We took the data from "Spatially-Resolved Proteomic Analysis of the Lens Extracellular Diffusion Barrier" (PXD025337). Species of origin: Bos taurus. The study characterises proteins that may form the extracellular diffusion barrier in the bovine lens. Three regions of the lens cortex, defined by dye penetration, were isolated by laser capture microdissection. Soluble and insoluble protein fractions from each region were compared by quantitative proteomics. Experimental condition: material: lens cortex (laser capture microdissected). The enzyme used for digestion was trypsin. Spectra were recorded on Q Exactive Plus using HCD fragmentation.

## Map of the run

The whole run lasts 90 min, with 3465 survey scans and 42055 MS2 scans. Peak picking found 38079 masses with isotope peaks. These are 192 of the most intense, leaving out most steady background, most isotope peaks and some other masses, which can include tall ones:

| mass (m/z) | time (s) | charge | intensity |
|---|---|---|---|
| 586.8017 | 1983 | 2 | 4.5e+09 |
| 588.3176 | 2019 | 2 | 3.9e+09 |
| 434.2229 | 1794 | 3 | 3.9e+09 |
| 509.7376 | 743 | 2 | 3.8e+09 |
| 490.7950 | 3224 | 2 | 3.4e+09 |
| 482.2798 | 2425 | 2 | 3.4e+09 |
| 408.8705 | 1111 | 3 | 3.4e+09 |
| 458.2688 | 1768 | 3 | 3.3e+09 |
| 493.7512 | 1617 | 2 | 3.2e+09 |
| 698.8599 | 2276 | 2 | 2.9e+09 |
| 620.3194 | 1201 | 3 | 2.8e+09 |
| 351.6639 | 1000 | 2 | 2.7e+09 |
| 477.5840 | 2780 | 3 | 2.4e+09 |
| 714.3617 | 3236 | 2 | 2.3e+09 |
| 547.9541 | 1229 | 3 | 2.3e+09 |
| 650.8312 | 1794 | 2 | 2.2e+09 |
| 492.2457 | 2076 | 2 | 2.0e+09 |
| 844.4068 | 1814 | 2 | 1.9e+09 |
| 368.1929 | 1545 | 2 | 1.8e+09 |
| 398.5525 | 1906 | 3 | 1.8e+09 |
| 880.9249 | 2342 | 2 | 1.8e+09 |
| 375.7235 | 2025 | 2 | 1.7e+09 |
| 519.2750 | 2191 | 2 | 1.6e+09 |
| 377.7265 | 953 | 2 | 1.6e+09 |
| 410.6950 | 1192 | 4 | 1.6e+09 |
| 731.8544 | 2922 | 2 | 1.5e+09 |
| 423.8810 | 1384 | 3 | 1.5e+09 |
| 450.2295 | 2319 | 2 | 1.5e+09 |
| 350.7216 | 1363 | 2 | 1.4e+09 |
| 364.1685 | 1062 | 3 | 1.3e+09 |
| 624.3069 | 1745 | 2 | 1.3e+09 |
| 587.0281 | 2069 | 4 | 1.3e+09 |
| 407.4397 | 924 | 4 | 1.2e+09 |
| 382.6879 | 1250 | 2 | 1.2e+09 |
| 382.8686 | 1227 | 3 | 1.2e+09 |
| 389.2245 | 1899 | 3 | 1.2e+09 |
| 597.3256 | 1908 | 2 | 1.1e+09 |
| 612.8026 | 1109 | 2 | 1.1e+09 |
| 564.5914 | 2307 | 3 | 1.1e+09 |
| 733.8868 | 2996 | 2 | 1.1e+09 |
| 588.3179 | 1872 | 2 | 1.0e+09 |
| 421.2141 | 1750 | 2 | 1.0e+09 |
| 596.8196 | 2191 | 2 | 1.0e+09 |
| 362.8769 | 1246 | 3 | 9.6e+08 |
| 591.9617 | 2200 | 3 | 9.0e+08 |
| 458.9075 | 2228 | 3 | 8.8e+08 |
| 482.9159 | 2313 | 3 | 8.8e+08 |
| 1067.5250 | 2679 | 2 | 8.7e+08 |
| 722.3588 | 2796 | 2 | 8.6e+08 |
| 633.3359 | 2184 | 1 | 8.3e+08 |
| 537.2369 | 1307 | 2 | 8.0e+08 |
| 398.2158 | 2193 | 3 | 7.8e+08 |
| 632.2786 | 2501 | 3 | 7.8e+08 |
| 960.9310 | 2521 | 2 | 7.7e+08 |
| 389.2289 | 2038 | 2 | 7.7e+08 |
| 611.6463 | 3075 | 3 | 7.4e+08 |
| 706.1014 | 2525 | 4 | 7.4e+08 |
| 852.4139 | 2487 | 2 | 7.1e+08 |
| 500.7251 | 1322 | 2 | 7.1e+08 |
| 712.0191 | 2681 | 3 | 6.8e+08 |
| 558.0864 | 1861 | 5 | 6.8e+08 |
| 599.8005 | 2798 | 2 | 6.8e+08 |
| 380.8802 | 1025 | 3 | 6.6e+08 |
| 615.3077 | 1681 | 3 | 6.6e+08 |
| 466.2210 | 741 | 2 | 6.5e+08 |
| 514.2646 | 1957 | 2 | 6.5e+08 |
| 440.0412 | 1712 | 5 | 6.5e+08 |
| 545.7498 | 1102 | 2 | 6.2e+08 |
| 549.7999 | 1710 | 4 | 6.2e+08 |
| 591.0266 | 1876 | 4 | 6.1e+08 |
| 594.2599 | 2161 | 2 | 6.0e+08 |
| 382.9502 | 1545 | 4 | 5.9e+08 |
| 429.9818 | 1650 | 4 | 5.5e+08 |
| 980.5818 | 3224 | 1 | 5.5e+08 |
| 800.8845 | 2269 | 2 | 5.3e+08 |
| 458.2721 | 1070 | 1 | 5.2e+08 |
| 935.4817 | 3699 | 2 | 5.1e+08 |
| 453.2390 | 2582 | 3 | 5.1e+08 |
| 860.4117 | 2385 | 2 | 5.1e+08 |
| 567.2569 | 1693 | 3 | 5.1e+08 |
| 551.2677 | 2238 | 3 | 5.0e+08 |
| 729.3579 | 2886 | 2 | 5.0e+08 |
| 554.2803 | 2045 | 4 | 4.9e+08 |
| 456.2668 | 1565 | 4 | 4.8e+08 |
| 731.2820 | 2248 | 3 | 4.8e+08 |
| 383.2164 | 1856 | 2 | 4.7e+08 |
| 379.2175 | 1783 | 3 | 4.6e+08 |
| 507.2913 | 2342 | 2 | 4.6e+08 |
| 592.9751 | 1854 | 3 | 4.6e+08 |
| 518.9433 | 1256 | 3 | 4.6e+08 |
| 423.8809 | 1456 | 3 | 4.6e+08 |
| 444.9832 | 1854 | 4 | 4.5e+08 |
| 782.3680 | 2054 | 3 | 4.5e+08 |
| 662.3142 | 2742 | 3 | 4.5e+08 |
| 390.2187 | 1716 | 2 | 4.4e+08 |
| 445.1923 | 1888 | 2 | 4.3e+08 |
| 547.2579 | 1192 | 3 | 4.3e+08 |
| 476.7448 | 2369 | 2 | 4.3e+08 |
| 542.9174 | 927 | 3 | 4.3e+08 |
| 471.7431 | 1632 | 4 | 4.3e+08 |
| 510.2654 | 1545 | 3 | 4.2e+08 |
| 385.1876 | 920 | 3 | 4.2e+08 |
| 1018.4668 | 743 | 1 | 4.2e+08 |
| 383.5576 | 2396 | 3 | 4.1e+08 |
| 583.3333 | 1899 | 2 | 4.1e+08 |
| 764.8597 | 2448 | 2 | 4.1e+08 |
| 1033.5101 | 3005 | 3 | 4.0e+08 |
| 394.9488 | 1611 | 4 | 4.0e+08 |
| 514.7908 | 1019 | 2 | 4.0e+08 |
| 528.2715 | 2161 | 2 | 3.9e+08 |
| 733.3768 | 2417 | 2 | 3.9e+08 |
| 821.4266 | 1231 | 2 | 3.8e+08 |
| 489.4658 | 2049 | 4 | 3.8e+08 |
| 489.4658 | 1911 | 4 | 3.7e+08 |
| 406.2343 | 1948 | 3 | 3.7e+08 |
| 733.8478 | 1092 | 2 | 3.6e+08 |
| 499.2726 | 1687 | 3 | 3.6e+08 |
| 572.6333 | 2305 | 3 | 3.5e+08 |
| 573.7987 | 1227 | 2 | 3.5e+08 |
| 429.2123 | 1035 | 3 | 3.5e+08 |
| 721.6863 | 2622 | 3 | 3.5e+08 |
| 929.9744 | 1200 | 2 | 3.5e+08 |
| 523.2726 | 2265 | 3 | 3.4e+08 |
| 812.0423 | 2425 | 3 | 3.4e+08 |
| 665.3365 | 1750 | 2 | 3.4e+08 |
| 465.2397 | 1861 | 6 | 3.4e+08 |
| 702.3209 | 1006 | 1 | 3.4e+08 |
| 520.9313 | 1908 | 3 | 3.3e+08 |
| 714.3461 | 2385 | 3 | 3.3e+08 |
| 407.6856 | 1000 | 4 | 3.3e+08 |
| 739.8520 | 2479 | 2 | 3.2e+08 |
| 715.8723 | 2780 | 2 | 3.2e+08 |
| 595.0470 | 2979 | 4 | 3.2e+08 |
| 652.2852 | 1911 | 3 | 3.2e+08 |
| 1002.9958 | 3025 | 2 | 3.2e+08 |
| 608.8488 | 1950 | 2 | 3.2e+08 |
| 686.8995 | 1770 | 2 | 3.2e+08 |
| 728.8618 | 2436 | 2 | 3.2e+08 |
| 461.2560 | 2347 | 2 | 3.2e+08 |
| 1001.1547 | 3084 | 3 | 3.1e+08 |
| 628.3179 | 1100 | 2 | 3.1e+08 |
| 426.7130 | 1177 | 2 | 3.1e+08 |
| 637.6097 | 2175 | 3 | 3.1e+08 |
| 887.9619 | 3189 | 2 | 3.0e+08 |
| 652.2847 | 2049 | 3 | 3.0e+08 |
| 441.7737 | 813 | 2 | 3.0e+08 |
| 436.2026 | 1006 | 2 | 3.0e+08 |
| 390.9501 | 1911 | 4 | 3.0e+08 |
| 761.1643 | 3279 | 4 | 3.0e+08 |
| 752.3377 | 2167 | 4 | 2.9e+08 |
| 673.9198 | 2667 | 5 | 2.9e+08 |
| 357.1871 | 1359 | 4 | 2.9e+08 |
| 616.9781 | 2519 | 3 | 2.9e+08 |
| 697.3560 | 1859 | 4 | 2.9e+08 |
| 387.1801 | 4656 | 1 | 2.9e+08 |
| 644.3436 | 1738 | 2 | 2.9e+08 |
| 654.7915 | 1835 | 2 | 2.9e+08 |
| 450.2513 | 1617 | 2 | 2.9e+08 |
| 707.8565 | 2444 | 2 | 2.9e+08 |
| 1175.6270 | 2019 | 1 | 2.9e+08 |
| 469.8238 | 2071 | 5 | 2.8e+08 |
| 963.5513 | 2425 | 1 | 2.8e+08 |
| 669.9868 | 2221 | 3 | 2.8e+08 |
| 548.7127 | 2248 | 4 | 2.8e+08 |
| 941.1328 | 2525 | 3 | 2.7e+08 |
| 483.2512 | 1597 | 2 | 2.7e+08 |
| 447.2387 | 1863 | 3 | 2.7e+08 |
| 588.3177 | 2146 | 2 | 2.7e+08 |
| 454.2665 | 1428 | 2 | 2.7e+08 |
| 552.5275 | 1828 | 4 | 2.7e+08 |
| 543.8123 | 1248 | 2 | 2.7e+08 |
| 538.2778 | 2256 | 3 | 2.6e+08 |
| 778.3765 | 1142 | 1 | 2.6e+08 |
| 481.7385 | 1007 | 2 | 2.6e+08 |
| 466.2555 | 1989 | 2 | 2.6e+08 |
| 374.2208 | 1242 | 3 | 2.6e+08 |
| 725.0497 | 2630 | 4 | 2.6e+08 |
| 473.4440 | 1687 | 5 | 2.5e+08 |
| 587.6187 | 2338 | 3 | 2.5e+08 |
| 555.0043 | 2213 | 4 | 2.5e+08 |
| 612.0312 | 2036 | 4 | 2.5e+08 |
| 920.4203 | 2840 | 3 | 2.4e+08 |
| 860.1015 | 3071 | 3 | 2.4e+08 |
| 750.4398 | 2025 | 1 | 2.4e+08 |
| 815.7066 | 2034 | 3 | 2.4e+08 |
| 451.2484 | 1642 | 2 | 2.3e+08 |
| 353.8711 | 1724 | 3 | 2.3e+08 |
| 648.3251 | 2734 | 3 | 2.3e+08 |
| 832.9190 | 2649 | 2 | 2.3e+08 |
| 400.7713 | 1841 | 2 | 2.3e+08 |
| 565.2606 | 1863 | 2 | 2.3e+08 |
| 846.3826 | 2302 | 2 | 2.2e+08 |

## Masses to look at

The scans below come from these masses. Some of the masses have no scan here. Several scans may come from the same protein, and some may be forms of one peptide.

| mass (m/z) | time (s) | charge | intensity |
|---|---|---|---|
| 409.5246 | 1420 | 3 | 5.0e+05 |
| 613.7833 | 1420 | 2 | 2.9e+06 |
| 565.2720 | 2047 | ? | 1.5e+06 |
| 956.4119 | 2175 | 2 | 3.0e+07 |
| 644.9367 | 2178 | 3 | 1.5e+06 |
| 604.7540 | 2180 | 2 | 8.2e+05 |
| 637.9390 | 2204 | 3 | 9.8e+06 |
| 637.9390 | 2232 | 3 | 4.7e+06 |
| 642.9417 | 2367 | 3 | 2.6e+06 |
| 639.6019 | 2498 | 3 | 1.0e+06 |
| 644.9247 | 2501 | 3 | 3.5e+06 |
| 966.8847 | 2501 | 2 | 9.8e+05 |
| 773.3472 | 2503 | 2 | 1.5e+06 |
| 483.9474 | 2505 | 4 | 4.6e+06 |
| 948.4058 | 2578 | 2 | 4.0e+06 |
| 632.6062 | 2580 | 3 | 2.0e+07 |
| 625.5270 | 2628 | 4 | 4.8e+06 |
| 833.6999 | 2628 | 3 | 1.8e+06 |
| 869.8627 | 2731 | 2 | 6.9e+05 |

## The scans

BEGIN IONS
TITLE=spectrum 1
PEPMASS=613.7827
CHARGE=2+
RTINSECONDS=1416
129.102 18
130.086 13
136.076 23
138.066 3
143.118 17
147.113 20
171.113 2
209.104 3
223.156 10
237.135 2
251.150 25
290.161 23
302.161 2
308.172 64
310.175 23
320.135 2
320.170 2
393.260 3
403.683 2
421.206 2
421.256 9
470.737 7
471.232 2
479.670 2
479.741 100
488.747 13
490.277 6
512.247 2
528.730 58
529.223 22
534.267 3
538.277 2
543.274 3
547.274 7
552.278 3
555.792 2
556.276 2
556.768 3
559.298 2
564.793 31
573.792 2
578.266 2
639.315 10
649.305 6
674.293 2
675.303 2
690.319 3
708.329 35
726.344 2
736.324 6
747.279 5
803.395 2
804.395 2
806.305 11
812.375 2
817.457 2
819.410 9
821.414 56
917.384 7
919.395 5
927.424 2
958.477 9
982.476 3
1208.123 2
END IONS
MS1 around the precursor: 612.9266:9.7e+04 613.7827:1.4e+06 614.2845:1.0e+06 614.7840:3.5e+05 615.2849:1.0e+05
Interpretation: AVHLS[Phospho]SGGQYK (confidence 95%)
From: Gamma-crystallin S (CRYGS, P06504)
Annotation: y1-H2O = 129.102 | y1-NH3 = 130.086 | Imm-Y = 136.076 | a2 = 143.118 | y1 = 147.113 | b2 = 171.113 | int HL-CO = 223.156 | int VH = 237.135 | int HL = 251.150 | b3-H2O = 290.161 | b3 = 308.172 | y2 = 310.175 | a4 = 393.260 | y3-NH3 = 421.206 | b4 = 421.256 | y9-H3PO4 2+ = 479.741 | b5-H3PO4 = 490.277 | y9 2+ = 528.730 | y5 = 552.278 | parent-H3PO4 2+ = 564.793 | y10 2+ = 578.266 | y6 = 639.315 | y7-H3PO4 = 708.329 | y7 = 806.305 | b9-H3PO4 = 819.410 | y8-H3PO4 = 821.414 | b9 = 917.384 | y8 = 919.395 | y9-H3PO4 = 958.477 | b10-H3PO4 = 982.476

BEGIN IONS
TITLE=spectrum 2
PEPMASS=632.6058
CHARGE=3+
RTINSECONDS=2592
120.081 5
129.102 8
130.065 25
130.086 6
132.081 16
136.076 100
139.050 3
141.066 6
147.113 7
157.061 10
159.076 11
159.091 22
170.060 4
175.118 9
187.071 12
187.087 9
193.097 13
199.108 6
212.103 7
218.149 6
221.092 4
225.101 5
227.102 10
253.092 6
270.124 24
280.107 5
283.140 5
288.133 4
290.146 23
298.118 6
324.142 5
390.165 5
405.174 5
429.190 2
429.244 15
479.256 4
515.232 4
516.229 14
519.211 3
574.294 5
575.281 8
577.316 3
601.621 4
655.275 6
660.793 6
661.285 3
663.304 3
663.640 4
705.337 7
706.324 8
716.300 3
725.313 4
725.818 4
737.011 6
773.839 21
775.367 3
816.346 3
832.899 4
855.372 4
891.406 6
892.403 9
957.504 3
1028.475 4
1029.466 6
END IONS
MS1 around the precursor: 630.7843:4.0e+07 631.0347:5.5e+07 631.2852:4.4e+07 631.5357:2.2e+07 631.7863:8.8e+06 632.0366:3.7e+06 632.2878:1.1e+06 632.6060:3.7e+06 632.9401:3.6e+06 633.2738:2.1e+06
Interpretation: GEYPEYQHWMGLN[Deamidated]DR (confidence 99%)
From: Gamma-crystallin S (CRYGS, P06504)
Annotation: Imm-Y = 136.076 | a2 = 159.076 | Imm-W = 159.091 | y1 = 175.118 | b2 = 187.071 | int PE-CO = 199.108 | int PE = 227.102 | y2 = 290.146 | int EYP = 390.165 | y3 = 405.174 | int YQH = 429.190 | y8 2+ = 515.232 | y12 3+ = 516.229 | int EYPE = 519.211 | y5 = 575.281 | y10 2+ = 660.793 | y6 = 706.324 | y11-H2O 2+ = 716.300 | y11 2+ = 725.313 | y11 2+ M+1 = 725.818 | y12 2+ = 773.839 | y13 2+ = 855.372 | y7 = 892.403 | y8 = 1029.466

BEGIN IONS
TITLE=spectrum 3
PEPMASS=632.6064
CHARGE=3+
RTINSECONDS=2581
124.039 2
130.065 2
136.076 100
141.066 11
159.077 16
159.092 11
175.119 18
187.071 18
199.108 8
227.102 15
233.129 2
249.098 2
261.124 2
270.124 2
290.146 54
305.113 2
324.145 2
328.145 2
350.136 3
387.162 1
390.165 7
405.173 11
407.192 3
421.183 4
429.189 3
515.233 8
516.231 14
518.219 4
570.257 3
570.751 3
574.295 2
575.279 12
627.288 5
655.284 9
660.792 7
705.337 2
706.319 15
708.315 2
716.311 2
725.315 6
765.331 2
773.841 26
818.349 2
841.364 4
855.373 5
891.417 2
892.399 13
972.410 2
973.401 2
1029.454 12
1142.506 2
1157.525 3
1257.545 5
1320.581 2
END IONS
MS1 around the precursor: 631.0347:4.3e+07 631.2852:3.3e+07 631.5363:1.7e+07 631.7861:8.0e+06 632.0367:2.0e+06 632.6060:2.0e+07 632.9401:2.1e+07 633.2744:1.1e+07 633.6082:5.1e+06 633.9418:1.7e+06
Same precursor as scan 2 and at about the same time. Recurring here: that scan's y7, y8, y8 2+, y10 2+, y11 2+, y12 2+, y12 3+ and y13 2+.
Interpretation: GEYPEYQHWMGLN[Deamidated]DR (confidence 99%)
From: Gamma-crystallin S (CRYGS, P06504)
Annotation: Imm-Y = 136.076 | a2 = 159.077 | Imm-W = 159.092 | y1 = 175.119 | b2 = 187.071 | int PE-CO = 199.108 | int PE = 227.102 | int YP-CO = 233.129 | int YP = 261.124 | y2 = 290.146 | int HW = 324.145 | b3 = 350.136 | y3-H2O = 387.162 | int EYP = 390.165 | y3 = 405.173 | int YQH = 429.189 | y8 2+ = 515.233 | y12 3+ = 516.231 | y9-H2O 2+ = 570.257 | y9-NH3 2+ = 570.751 | y5 = 575.279 | int PEYQH = 655.284 | y10 2+ = 660.792 | y6 = 706.319 | y11-H2O 2+ = 716.311 | y11 2+ = 725.315 | y12-NH3 2+ = 765.331 | y12 2+ = 773.841 | int PEYQHW = 841.364 | y13 2+ = 855.373 | y7 = 892.399 | y8 = 1029.454 | y9 = 1157.525 | y10 = 1320.581

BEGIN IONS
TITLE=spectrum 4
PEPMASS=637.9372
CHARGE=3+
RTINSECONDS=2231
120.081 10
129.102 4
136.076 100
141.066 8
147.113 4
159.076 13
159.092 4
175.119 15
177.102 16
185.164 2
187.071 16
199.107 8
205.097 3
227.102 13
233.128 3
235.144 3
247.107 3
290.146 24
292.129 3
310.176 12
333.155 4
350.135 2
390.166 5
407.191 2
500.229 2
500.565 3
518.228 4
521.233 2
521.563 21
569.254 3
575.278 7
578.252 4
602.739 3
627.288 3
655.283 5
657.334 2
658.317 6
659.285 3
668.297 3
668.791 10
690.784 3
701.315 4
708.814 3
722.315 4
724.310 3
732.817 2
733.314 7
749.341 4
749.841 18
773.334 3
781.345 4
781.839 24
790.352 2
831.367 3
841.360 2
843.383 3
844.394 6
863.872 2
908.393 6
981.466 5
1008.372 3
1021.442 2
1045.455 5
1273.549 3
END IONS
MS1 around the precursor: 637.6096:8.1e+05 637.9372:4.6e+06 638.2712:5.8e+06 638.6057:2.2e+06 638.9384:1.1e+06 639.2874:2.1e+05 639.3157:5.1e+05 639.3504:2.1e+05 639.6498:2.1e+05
Relative to scan 3, the neutral mass is about 15.99 Da heavier. Shared peaks include scan 3's b2, b3, y1, y2 and y5. Moved by the same mass, divided by the ion's charge: scan 3's y6 to 722.315, y7 to 908.393, y8 to 1045.455, y10 2+ to 668.791, y11 2+ to 733.314.
Interpretation: GEYPEYQHWM[Oxidation]GLN[Deamidated]DR (confidence 98%)
From: Gamma-crystallin S (CRYGS, P06504)
Annotation: Imm-Y = 136.076 | a2 = 159.076 | Imm-W = 159.092 | y1 = 175.119 | b2 = 187.071 | int PE-CO = 199.107 | int PE = 227.102 | y2 = 290.146 | int YQ = 292.129 | b3 = 350.135 | int EYP = 390.166 | int PEYQ = 518.228 | y12 3+ = 521.563 | y5 = 575.278 | y9-H2O 2+ = 578.252 | int PEYQH = 655.283 | y6-CH4SO = 658.317 | y10 2+ = 668.791 | y11-CH4SO 2+ = 701.315 | y6 = 722.315 | y11-H2O 2+ = 724.310 | y11 2+ = 733.314 | y12-CH4SO 2+ = 749.841 | y12 2+ = 781.839 | int PEYQHW = 841.360 | y7-CH4SO = 844.394 | y7 = 908.393 | y8 = 1045.455

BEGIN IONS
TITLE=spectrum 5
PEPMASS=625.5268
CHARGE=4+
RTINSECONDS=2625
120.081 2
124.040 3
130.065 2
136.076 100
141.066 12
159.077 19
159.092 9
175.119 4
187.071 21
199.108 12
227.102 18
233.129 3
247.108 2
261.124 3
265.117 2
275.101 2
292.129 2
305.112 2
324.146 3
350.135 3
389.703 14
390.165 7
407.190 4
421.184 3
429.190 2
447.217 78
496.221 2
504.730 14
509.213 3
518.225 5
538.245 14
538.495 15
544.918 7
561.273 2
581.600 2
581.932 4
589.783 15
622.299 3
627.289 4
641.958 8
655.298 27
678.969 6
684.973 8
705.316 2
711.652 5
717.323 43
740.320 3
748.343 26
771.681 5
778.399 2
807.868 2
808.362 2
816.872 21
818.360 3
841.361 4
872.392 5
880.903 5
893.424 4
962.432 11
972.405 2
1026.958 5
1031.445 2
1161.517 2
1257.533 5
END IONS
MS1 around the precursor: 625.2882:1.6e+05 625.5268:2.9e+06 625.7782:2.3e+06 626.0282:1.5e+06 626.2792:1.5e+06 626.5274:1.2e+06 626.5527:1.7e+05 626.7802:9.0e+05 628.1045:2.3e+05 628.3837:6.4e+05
Compared with scan 3, this peptide measures about 603.28 Da heavier. Recurring here: scan 3's b2, b3 and y1. Shifted by that mass, divided by the ion's charge: scan 3's y2 to 893.424 (y7 here), y8 2+ to 816.872 (y13 2+ here), y10 2+ to 962.432 (y15 2+ here), y11 2+ to 1026.958 (y16 2+ here), y12 3+ to 717.323 (y17 3+ here).
Interpretation: GEYPEYQHWMGLN[Deamidated]DRLSSC[Carbamidomethyl]R (confidence 99%)
From: Gamma-crystallin S (CRYGS, P06504)
Annotation: Imm-Y = 136.076 | a2 = 159.077 | Imm-W = 159.092 | y1 = 175.119 | b2 = 187.071 | int PE-CO = 199.108 | int PE = 227.102 | int YP-CO = 233.129 | int YP = 261.124 | int YQ = 292.129 | int HW = 324.146 | b3 = 350.135 | y6 2+ = 389.703 | int EYP = 390.165 | int YQH = 429.190 | y7 2+ = 447.217 | y8-NH3 2+ = 496.221 | y8 2+ = 504.730 | y4 = 509.213 | int PEYQ = 518.225 | y17 4+ = 538.245 | y17 4+ M+1 = 538.495 | y13 3+ = 544.918 | y9 2+ = 561.273 | y10 2+ = 589.783 | y5 = 622.299 | y15 3+ = 641.958 | y11 2+ = 655.298 | y16 3+ = 684.973 | y17 3+ = 717.323 | y12 2+ = 748.343 | y18 3+ = 771.681 | y6 = 778.399 | y13-H2O 2+ = 807.868 | y13-NH3 2+ = 808.362 | y13 2+ = 816.872 | int PEYQHW = 841.361 | y14-NH3 2+ = 872.392 | y14 2+ = 880.903 | y7 = 893.424 | y15 2+ = 962.432 | y16 2+ = 1026.958

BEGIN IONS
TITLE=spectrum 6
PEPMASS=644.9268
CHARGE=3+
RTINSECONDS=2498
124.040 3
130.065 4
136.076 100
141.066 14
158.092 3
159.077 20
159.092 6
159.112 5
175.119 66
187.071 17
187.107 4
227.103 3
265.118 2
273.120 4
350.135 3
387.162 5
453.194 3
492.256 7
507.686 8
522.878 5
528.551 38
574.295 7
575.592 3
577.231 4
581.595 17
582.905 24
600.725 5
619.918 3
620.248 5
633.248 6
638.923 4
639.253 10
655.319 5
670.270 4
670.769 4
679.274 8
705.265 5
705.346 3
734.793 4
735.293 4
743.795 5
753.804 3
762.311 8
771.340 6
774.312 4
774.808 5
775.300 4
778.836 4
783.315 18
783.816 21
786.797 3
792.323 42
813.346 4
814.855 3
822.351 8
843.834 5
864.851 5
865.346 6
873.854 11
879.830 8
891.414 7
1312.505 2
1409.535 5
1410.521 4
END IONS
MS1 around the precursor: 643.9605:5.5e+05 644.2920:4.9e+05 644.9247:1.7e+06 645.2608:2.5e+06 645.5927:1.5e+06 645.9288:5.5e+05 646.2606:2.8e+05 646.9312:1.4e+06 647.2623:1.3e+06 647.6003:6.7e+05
Compared with scan 3, this peptide measures about 36.96 Da heavier. Shared peaks include scan 3's b2, b3 and y1. Shifted by that mass, divided by the ion's charge: scan 3's y11 2+ to 743.795, y12 2+ to 792.323, y12 3+ to 528.551, y13 2+ to 873.854.
Interpretation: GEYPEYQHWMGLNDR + a calcium ion in place of two protons (+37.947 Da) (site open) (confidence 90%)
From: Gamma-crystallin S (CRYGS, P06504)
Annotation: Imm-Y = 136.076 | y1-NH3 = 158.092 | a2 = 159.077 | Imm-W = 159.092 | y1 = 175.119 | b2 = 187.071 | y2-NH3 = 273.120 | b3 = 350.135 | y3-NH3 = 387.162 | y12 3+ = 528.551 | y5 = 574.295 | y13 3+ = 582.905 | parent-H2O 3+ = 638.923 | parent-NH3 3+ = 639.253 | y11-H2O 2+ = 734.793 | y11-H2O 2+ M+1 = 735.293 | y11 2+ = 743.795 | y12-H2O 2+ = 783.315 | y12-NH3 2+ = 783.816 | y12 2+ = 792.323 | y13-H2O 2+ = 864.851 | y13-NH3 2+ = 865.346 | y13 2+ = 873.854 | b14 2+ = 879.830 | y7 = 891.414

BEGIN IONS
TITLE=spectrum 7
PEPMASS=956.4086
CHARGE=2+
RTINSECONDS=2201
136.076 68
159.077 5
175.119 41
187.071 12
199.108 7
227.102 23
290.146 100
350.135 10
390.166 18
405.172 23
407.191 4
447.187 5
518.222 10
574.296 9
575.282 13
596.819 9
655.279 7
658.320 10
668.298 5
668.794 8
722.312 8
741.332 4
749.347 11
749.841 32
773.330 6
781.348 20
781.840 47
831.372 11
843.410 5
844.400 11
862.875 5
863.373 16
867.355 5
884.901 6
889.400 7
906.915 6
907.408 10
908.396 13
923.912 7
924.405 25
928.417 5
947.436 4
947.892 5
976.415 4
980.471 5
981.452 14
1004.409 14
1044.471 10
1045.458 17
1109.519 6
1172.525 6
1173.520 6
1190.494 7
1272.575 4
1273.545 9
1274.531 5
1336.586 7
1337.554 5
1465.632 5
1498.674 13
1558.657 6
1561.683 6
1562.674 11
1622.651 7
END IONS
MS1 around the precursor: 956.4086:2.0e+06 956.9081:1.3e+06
The same neutral mass as scan 4, in a different charge state and at about the same time. Recurring here: scan 4's y1, y2, y5, y6, y7, y8, y10 2+ and y12 2+.
Interpretation: GEYPEYQHWM[Oxidation]GLN[Deamidated]DR (confidence 90%)
From: Gamma-crystallin S (CRYGS, P06504)
Annotation: Imm-Y = 136.076 | a2 = 159.077 | y1 = 175.119 | b2 = 187.071 | int PE-CO = 199.108 | int PE = 227.102 | y2 = 290.146 | b3 = 350.135 | int EYP = 390.166 | y3 = 405.172 | b4 = 447.187 | int PEYQ = 518.222 | y5 = 575.282 | y6-CH4SO = 658.320 | y10 2+ = 668.794 | y6 = 722.312 | y12-CH4SO 2+ = 749.841 | y12-NH3 2+ = 773.330 | y12 2+ = 781.840 | y13-CH4SO 2+ = 831.372 | y7-CH4SO = 844.400 | y13 2+ = 863.373 | b7 = 867.355 | y7 = 908.396 | parent-CH4SO 2+ = 924.405 | parent-NH3 2+ = 947.892 | a8 = 976.415 | y8-CH4SO = 981.452 | b8 = 1004.409 | y8 = 1045.458 | y9-CH4SO = 1109.519 | y9 = 1173.520 | b9 = 1190.494 | y10-CH4SO = 1272.575 | y10 = 1336.586 | y11 = 1465.632 | y12-CH4SO = 1498.674 | b13-CH4SO = 1558.657 | y12 = 1562.674 | b13 = 1622.651

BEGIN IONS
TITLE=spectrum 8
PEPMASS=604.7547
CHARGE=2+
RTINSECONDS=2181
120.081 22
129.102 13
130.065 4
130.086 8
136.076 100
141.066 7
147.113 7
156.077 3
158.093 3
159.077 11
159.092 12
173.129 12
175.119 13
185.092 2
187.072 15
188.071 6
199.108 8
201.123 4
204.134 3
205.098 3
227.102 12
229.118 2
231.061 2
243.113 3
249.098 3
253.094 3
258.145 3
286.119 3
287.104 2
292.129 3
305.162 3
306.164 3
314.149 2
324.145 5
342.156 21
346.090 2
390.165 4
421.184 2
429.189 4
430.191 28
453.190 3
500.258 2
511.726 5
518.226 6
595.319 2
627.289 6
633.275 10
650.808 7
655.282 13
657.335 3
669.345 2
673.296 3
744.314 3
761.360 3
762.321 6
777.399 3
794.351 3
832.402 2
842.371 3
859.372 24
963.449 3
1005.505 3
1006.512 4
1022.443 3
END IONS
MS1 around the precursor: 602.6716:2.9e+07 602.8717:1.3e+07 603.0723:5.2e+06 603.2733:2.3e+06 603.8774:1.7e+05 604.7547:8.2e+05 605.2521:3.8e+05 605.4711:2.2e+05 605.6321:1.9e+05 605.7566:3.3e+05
Relative to scan 2, the neutral mass is about 687.30 Da lighter. Shared peaks include that scan's b2. Moved by the same mass, divided by the ion's charge: scan 2's y7 to 205.098 (y1 here), y8 to 342.156 (y2 here), y12 2+ to 430.191 (y6 2+ here), y13 2+ to 511.726 (y7 2+ here).
Interpretation: GEYPEYQHW (confidence 99%)
From: Gamma-crystallin S (CRYGS, P06504)
Annotation: Imm-Y = 136.076 | a2 = 159.077 | Imm-W = 159.092 | b2 = 187.072 | int PE-CO = 199.108 | y1 = 205.098 | int PE = 227.102 | int YQ = 292.129 | y2-H2O = 324.145 | y2 = 342.156 | int EYP = 390.165 | y6-H2O 2+ = 421.184 | int YQH = 429.189 | y6 2+ = 430.191 | y3-NH3 = 453.190 | y7 2+ = 511.726 | int PEYQ = 518.226 | y4 = 633.275 | int PEYQH = 655.282 | y5-H2O = 744.314 | y5 = 762.321 | y6 = 859.372 | y7 = 1022.443

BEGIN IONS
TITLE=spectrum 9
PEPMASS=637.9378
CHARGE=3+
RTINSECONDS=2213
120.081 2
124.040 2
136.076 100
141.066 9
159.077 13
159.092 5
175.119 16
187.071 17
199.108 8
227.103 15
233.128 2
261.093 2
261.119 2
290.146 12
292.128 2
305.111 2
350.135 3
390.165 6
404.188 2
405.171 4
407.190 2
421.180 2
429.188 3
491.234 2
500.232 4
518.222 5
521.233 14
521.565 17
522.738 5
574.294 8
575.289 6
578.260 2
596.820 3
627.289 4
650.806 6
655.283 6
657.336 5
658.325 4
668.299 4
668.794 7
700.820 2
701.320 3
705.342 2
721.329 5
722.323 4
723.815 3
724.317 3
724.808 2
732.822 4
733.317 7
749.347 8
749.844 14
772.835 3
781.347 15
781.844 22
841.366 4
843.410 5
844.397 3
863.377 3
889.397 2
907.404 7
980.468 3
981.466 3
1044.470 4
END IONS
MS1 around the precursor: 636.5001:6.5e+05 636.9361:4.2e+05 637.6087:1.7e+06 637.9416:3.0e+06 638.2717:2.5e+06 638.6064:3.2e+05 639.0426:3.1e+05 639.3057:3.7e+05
The same precursor as scan 4 and at about the same time. A modification may sit on another residue here, which would move the fragments between the two sites. The peaks in common include that scan's b2, b3, y1, y2, y10 2+, y11 2+, y12 2+ and y12 3+.
Interpretation: GEYPEYQ[Deamidated]HWM[Oxidation]GLNDR (confidence 75%); GEYPEYQHWM[Oxidation]GLNDR picked at isotope +1 (confidence 10%)
Either deamidation, or the instrument picked a heavier isotope.
From: Gamma-crystallin S (CRYGS, P06504)
Annotation (top candidate): Imm-Y = 136.076 | a2 = 159.077 | Imm-W = 159.092 | y1 = 175.119 | b2 = 187.071 | int PE-CO = 199.108 | int PE = 227.103 | y2 = 290.146 | b3 = 350.135 | int EYP = 390.165 | y3 = 404.188 | y12 3+ = 521.565 | y8 2+ = 522.738 | y5 = 574.294 | y9-H2O 2+ = 578.260 | y6-CH4SO = 657.336 | y10 2+ = 668.794 | y6 = 721.329 | y11 2+ = 733.317 | y12-CH4SO 2+ = 749.844 | y12-H2O 2+ = 772.835 | y12 2+ = 781.844 | y7-CH4SO = 843.410 | y13 2+ = 863.377 | y7-H2O = 889.397 | y7 = 907.404 | y8-CH4SO = 980.468 | y8-CH4SO M+1 = 981.466 | y8 = 1044.470

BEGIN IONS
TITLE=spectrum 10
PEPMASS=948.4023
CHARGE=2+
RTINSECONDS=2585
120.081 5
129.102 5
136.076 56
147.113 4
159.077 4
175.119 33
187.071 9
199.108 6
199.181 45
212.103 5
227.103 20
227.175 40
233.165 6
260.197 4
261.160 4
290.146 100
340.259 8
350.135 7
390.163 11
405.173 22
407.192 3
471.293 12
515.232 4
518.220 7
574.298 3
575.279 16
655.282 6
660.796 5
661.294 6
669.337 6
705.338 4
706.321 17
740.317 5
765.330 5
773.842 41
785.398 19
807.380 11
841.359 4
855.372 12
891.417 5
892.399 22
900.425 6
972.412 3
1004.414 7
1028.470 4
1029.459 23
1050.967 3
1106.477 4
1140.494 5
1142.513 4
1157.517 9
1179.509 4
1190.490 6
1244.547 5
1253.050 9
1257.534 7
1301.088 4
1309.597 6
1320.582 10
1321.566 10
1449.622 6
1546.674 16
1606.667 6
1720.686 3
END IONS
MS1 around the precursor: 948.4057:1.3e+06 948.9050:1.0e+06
The same neutral mass as scan 2, at another charge and at about the same time. Recurring here: scan 2's y5, y6, y7, y8, y8 2+, y10 2+, y12 2+ and y13 2+.
Interpretation: GEYPEYQHWMGLN[Deamidated]DR (confidence 99%)
From: Gamma-crystallin S (CRYGS, P06504)
Annotation: Imm-Y = 136.076 | a2 = 159.077 | y1 = 175.119 | b2 = 187.071 | int PE-CO = 199.108 | int PE = 227.103 | y2 = 290.146 | b3 = 350.135 | int EYP = 390.163 | y3 = 405.173 | y8 2+ = 515.232 | y5 = 575.279 | int PEYQH = 655.282 | y10 2+ = 660.796 | y10 2+ M+1 = 661.294 | y6 = 706.321 | y12-NH3 2+ = 765.330 | y12 2+ = 773.842 | int PEYQHW = 841.359 | y13 2+ = 855.372 | y7 = 892.399 | b8 = 1004.414 | y8 = 1029.459 | y9-NH3 = 1140.494 | y9 = 1157.517 | b9 = 1190.490 | y10 = 1320.582 | y11 = 1449.622 | y12 = 1546.674 | b13 = 1606.667

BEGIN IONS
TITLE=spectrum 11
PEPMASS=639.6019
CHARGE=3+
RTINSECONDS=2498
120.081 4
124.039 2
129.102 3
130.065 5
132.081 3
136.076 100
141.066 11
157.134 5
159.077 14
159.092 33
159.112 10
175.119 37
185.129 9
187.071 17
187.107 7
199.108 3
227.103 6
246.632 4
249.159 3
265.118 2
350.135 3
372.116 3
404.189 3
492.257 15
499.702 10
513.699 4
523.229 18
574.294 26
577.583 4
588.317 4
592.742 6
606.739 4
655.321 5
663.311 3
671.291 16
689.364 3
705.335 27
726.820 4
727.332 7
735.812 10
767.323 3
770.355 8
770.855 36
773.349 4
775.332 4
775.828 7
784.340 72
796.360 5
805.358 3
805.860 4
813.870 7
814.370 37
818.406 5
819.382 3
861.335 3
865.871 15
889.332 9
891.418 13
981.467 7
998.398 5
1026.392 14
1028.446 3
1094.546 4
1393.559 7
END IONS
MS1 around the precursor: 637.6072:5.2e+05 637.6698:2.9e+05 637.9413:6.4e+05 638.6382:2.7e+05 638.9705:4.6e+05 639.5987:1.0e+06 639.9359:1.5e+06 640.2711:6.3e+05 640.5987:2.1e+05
Against scan 6, this peptide measures about 15.97 Da lighter. Recurring here: that scan's b2, b3, y1, y5 and y7. Moved by the same mass, divided by the ion's charge: that scan's y11 2+ to 735.812, y12 2+ to 784.340, y12 3+ to 523.229, y13 2+ to 865.871, y13 3+ to 577.583.
Interpretation: GEYPEYQHWMGLNDR, carrying a sodium ion in place of a proton (+21.982 Da) at an undetermined site (confidence 90%)
From: Gamma-crystallin S (CRYGS, P06504)
Annotation: Imm-Y = 136.076 | a2 = 159.077 | Imm-W = 159.092 | y1 = 175.119 | b2 = 187.071 | b3 = 350.135 | y3 = 404.189 | b8 2+ = 513.699 | y12 3+ = 523.229 | y5 = 574.294 | y13 3+ = 577.583 | b9 2+ = 606.739 | y6 = 705.335 | y11 2+ = 735.812 | y12-H2O 2+ = 775.332 | y12-NH3 2+ = 775.828 | y12 2+ = 784.340 | a7 = 861.335 | y13 2+ = 865.871 | b7 = 889.332 | y7 = 891.418 | a8 = 998.398 | b8 = 1026.392

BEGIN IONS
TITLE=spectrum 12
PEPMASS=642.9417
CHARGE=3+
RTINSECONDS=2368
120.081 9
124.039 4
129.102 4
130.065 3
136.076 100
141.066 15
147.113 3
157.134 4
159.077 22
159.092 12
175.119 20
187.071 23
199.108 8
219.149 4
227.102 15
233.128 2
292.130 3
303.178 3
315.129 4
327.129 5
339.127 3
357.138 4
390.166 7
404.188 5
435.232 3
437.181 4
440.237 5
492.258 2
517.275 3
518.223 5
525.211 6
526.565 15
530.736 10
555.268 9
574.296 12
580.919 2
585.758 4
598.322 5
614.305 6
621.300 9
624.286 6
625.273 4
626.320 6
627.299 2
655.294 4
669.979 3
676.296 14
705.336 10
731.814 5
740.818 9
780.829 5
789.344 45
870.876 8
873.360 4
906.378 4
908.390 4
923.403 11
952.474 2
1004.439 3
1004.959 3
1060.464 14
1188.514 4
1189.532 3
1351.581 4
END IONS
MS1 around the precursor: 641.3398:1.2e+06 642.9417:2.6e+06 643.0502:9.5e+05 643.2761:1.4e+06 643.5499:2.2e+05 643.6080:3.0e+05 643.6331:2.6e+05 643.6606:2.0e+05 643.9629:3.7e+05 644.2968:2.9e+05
Compared with scan 6, the neutral mass is about 5.96 Da lighter. Shared peaks include that scan's b2, y1 and y5. Moved by the same mass, divided by the ion's charge: scan 6's y11 2+ to 740.818, y12 2+ to 789.344, y12 3+ to 526.565, y13 2+ to 870.876, y13 3+ to 580.919.
Interpretation: GEYPEYQHW[Dioxidation]MGLNDR (confidence 90%)
From: Gamma-crystallin S (CRYGS, P06504)
Annotation: Imm-Y = 136.076 | a2 = 159.077 | Imm-W = 159.092 | y1 = 175.119 | b2 = 187.071 | int PE-CO = 199.108 | int PE = 227.102 | int YQ = 292.130 | int EYP = 390.166 | y3 = 404.188 | y4 = 517.275 | int PEYQ = 518.223 | y12 3+ = 526.565 | y8 2+ = 530.736 | y5 = 574.296 | y13 3+ = 580.919 | y9-H2O 2+ = 585.758 | y10 2+ = 676.296 | y6 = 705.336 | y11-H2O 2+ = 731.814 | y11 2+ = 740.818 | y12-NH3 2+ = 780.829 | y12 2+ = 789.344 | y13 2+ = 870.876 | y7-NH3 = 906.378 | y7 = 923.403 | y8 = 1060.464 | y9 = 1188.514 | y10 = 1351.581

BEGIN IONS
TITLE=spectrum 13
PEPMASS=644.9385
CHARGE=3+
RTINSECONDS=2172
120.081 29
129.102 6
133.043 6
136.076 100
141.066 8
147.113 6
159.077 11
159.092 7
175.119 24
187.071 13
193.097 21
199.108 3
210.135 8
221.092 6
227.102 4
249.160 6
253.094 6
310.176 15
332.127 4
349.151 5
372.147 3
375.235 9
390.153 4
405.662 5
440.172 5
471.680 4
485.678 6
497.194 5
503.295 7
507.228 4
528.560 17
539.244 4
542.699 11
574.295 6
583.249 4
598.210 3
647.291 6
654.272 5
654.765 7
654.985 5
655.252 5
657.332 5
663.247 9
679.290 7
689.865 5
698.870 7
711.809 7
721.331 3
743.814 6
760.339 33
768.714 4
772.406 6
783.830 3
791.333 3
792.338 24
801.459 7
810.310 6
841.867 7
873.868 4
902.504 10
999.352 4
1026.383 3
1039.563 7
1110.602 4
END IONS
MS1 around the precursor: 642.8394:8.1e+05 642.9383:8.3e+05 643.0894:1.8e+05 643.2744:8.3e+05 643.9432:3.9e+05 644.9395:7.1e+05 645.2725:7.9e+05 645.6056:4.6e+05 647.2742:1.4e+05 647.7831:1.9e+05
Relative to scan 11, this peptide measures about 16.01 Da heavier. Recurring here: that scan's b2, y1 and y5. Shifted by that mass, divided by the ion's charge: that scan's y6 to 721.331, y11 2+ to 743.814, y12 2+ to 792.338, y12 3+ to 528.560, y13 2+ to 873.868.
Interpretation: GEYPEYQHWM[Oxidation]GLNDR, carrying a sodium ion in place of a proton (+21.982 Da) at an undetermined site (confidence 90%)
From: Gamma-crystallin S (CRYGS, P06504)
Annotation: Imm-Y = 136.076 | a2 = 159.077 | Imm-W = 159.092 | y1 = 175.119 | b2 = 187.071 | b3-H2O = 332.127 | y12 3+ = 528.560 | y5 = 574.295 | b5 = 598.210 | y6-CH4SO = 657.332 | y11-CH4SO 2+ = 711.809 | y6 = 721.331 | y11 2+ = 743.814 | y12-CH4SO 2+ = 760.339 | y12-NH3 2+ = 783.830 | y12 2+ = 792.338 | y13-CH4SO 2+ = 841.867 | y13 2+ = 873.868

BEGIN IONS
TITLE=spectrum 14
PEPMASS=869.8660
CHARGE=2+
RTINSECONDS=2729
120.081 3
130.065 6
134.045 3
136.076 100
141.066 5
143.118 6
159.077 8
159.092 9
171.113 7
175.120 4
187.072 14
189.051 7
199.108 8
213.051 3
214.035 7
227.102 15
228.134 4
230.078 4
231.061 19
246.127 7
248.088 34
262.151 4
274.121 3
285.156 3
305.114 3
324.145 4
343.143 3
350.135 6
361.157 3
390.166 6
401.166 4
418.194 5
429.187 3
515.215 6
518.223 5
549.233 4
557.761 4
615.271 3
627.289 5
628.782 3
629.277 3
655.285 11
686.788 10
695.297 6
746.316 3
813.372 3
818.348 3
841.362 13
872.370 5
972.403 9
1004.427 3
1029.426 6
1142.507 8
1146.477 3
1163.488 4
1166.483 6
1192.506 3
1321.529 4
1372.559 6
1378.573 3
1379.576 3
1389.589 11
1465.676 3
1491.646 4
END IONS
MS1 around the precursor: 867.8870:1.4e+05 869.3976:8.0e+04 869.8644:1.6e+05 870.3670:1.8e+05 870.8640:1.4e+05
Against scan 8, this peptide measures about 530.22 Da heavier. The peaks in common include scan 8's b2. Moved by the same mass, divided by the ion's charge: scan 8's y2 to 872.370 (y7 here), y4 to 1163.488 (y9 here), y6 to 1389.589 (y11 here), y6 2+ to 695.297 (y11 2+ here).
Interpretation: GEYPEYQHWMGLND (confidence 99%)
From: Gamma-crystallin S (CRYGS, P06504)
Annotation: y1 = 134.045 | Imm-Y = 136.076 | int GL-CO = 143.118 | a2 = 159.077 | Imm-W = 159.092 | int GL = 171.113 | b2 = 187.072 | int PE-CO = 199.108 | int PE = 227.102 | int LN = 228.134 | y2-H2O = 230.078 | y2-NH3 = 231.061 | y2 = 248.088 | int GLN = 285.156 | int HW = 324.145 | b3 = 350.135 | int EYP = 390.166 | y4-NH3 = 401.166 | y4 = 418.194 | int YQH = 429.187 | int PEYQ = 518.223 | y5 = 549.233 | int YQHW = 615.271 | int PEYQH = 655.285 | y11-NH3 2+ = 686.788 | y11 2+ = 695.297 | b12 2+ = 746.316 | y13 2+ = 841.362 | y7 = 872.370 | y9-NH3 = 1146.477 | y9 = 1163.488 | b10 = 1321.529 | y11-NH3 = 1372.559 | y11 = 1389.589 | b12 = 1491.646

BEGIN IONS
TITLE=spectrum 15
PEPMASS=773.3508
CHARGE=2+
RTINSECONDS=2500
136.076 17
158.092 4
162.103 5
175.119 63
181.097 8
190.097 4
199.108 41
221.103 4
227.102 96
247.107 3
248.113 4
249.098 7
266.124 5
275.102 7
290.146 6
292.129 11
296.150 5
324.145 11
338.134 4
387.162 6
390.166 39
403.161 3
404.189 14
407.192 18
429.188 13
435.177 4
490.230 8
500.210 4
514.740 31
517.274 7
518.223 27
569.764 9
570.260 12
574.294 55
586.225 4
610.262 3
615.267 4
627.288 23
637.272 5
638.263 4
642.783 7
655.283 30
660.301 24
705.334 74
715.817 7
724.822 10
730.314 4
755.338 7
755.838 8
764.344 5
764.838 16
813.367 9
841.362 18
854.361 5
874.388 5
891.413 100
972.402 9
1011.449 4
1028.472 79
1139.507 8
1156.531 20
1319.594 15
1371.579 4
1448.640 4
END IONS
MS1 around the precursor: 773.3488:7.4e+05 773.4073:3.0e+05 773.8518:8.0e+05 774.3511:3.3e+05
Compared with scan 11, the neutral mass is about 371.10 Da lighter. The peaks in common include scan 11's y1, y3, y5, y6 and y7. Moved by the same mass: that scan's b7 to 518.223 (b4 here), b8 to 655.283 (b5 here).
Interpretation: PEYQHWMGLNDR (confidence 99%)
From: Gamma-crystallin S (CRYGS, P06504)
Annotation: Imm-Y = 136.076 | y1-NH3 = 158.092 | y1 = 175.119 | a2 = 199.108 | b2 = 227.102 | int QH = 266.124 | y2 = 290.146 | int YQ = 292.129 | int HW-CO = 296.150 | int HW = 324.145 | y3-NH3 = 387.162 | b3 = 390.166 | y3 = 404.189 | int YQH = 429.188 | a4 = 490.230 | b4-H2O = 500.210 | y8 2+ = 514.740 | y4 = 517.274 | b4 = 518.223 | y9-H2O 2+ = 569.764 | y9-NH3 2+ = 570.260 | y5 = 574.294 | int YQHW = 615.267 | a5 = 627.288 | b5-H2O = 637.272 | b5 = 655.283 | y10 2+ = 660.301 | y6 = 705.334 | y11-H2O 2+ = 715.817 | y11 2+ = 724.822 | parent-H2O 2+ = 764.344 | parent-NH3 2+ = 764.838 | a6 = 813.367 | b6 = 841.362 | y7-NH3 = 874.388 | y7 = 891.413 | b7 = 972.402 | y8-NH3 = 1011.449 | y8 = 1028.472 | y9-NH3 = 1139.507 | y9 = 1156.531 | y10 = 1319.594 | b11 = 1371.579 | y11 = 1448.640

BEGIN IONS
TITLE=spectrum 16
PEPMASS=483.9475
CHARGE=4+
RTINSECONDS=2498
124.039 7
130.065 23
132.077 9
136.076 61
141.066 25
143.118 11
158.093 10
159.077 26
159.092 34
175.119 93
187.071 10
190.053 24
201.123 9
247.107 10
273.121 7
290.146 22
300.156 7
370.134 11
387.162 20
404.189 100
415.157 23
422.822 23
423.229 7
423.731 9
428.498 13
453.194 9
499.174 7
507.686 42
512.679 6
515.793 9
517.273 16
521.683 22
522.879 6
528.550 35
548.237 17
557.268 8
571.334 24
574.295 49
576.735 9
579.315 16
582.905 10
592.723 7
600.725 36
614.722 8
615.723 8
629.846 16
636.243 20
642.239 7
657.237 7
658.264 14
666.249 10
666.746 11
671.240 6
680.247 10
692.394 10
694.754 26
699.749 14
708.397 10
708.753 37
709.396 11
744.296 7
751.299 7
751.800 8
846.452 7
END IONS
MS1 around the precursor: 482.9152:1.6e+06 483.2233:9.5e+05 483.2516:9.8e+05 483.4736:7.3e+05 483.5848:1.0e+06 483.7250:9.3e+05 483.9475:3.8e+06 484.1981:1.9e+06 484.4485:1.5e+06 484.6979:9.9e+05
The same neutral mass as scan 6, at another charge and at about the same time. Recurring here: scan 6's b2, y1, y5, y12 3+ and y13 3+.
Interpretation: GEYPEYQHWMGLNDR, carrying a calcium ion in place of two protons (+37.947 Da) at an undetermined site (confidence 90%)
From: Gamma-crystallin S (CRYGS, P06504)
Annotation: Imm-Y = 136.076 | y1-NH3 = 158.093 | a2 = 159.077 | Imm-W = 159.092 | y1 = 175.119 | b2 = 187.071 | y2-NH3 = 273.121 | y2 = 290.146 | y3-NH3 = 387.162 | y3 = 404.189 | b8-H2O 2+ = 512.679 | y4 = 517.273 | b8 2+ = 521.683 | y12 3+ = 528.550 | y5-NH3 = 557.268 | y5 = 574.295 | y13 3+ = 582.905 | b9 2+ = 614.722 | b10-H2O 2+ = 671.240 | b10 2+ = 680.247 | b11-H2O 2+ = 699.749 | b11 2+ = 708.753

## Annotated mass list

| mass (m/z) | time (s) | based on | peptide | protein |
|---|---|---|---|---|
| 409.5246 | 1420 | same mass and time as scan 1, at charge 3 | AVHLS[Phospho]SGGQYK | CRYGS |
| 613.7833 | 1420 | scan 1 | AVHLS[Phospho]SGGQYK | CRYGS |
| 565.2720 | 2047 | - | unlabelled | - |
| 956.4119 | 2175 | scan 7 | GEYPEYQHWM[Oxidation]GLN[Deamidated]DR | CRYGS |
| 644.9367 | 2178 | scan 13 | GEYPEYQHWM[Oxidation]GLNDR plus a sodium ion in place of a proton (+21.982 Da), site not determined | CRYGS |
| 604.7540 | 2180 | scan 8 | GEYPEYQHW | CRYGS |
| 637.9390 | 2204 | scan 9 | GEYPEYQ[Deamidated]HWM[Oxidation]GLNDR (uncertain) | CRYGS |
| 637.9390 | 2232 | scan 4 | GEYPEYQHWM[Oxidation]GLN[Deamidated]DR | CRYGS |
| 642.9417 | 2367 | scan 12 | GEYPEYQHW[Dioxidation]MGLNDR | CRYGS |
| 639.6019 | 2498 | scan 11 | GEYPEYQHWMGLNDR with a sodium ion in place of a proton (+21.982 Da); the site is not settled | CRYGS |
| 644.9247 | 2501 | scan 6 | GEYPEYQHWMGLNDR + a calcium ion in place of two protons (+37.947 Da) (site open) | CRYGS |
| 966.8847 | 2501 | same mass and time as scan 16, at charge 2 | GEYPEYQHWMGLNDR with a calcium ion in place of two protons (+37.947 Da); the site is not settled | CRYGS |
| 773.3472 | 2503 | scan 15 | PEYQHWMGLNDR | CRYGS |
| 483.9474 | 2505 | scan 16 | GEYPEYQHWMGLNDR and a calcium ion in place of two protons (+37.947 Da), position not fixed by the fragments | CRYGS |
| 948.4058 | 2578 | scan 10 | GEYPEYQHWMGLN[Deamidated]DR | CRYGS |
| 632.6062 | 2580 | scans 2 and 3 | GEYPEYQHWMGLN[Deamidated]DR | CRYGS |
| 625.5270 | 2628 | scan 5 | GEYPEYQHWMGLN[Deamidated]DRLSSC[Carbamidomethyl]R | CRYGS |
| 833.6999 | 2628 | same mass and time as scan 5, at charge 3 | GEYPEYQHWMGLN[Deamidated]DRLSSC[Carbamidomethyl]R | CRYGS |
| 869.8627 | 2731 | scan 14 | GEYPEYQHWMGLND | CRYGS |

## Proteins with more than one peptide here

- Scans 1, 2, 3, 4, 5, 6, 7, 8, 9, 10, 11, 12, 13, 14, 15 and 16: 6 peptides of Gamma-crystallin S (CRYGS, P06504). These scans cover residues 65-95 of its 178 residues.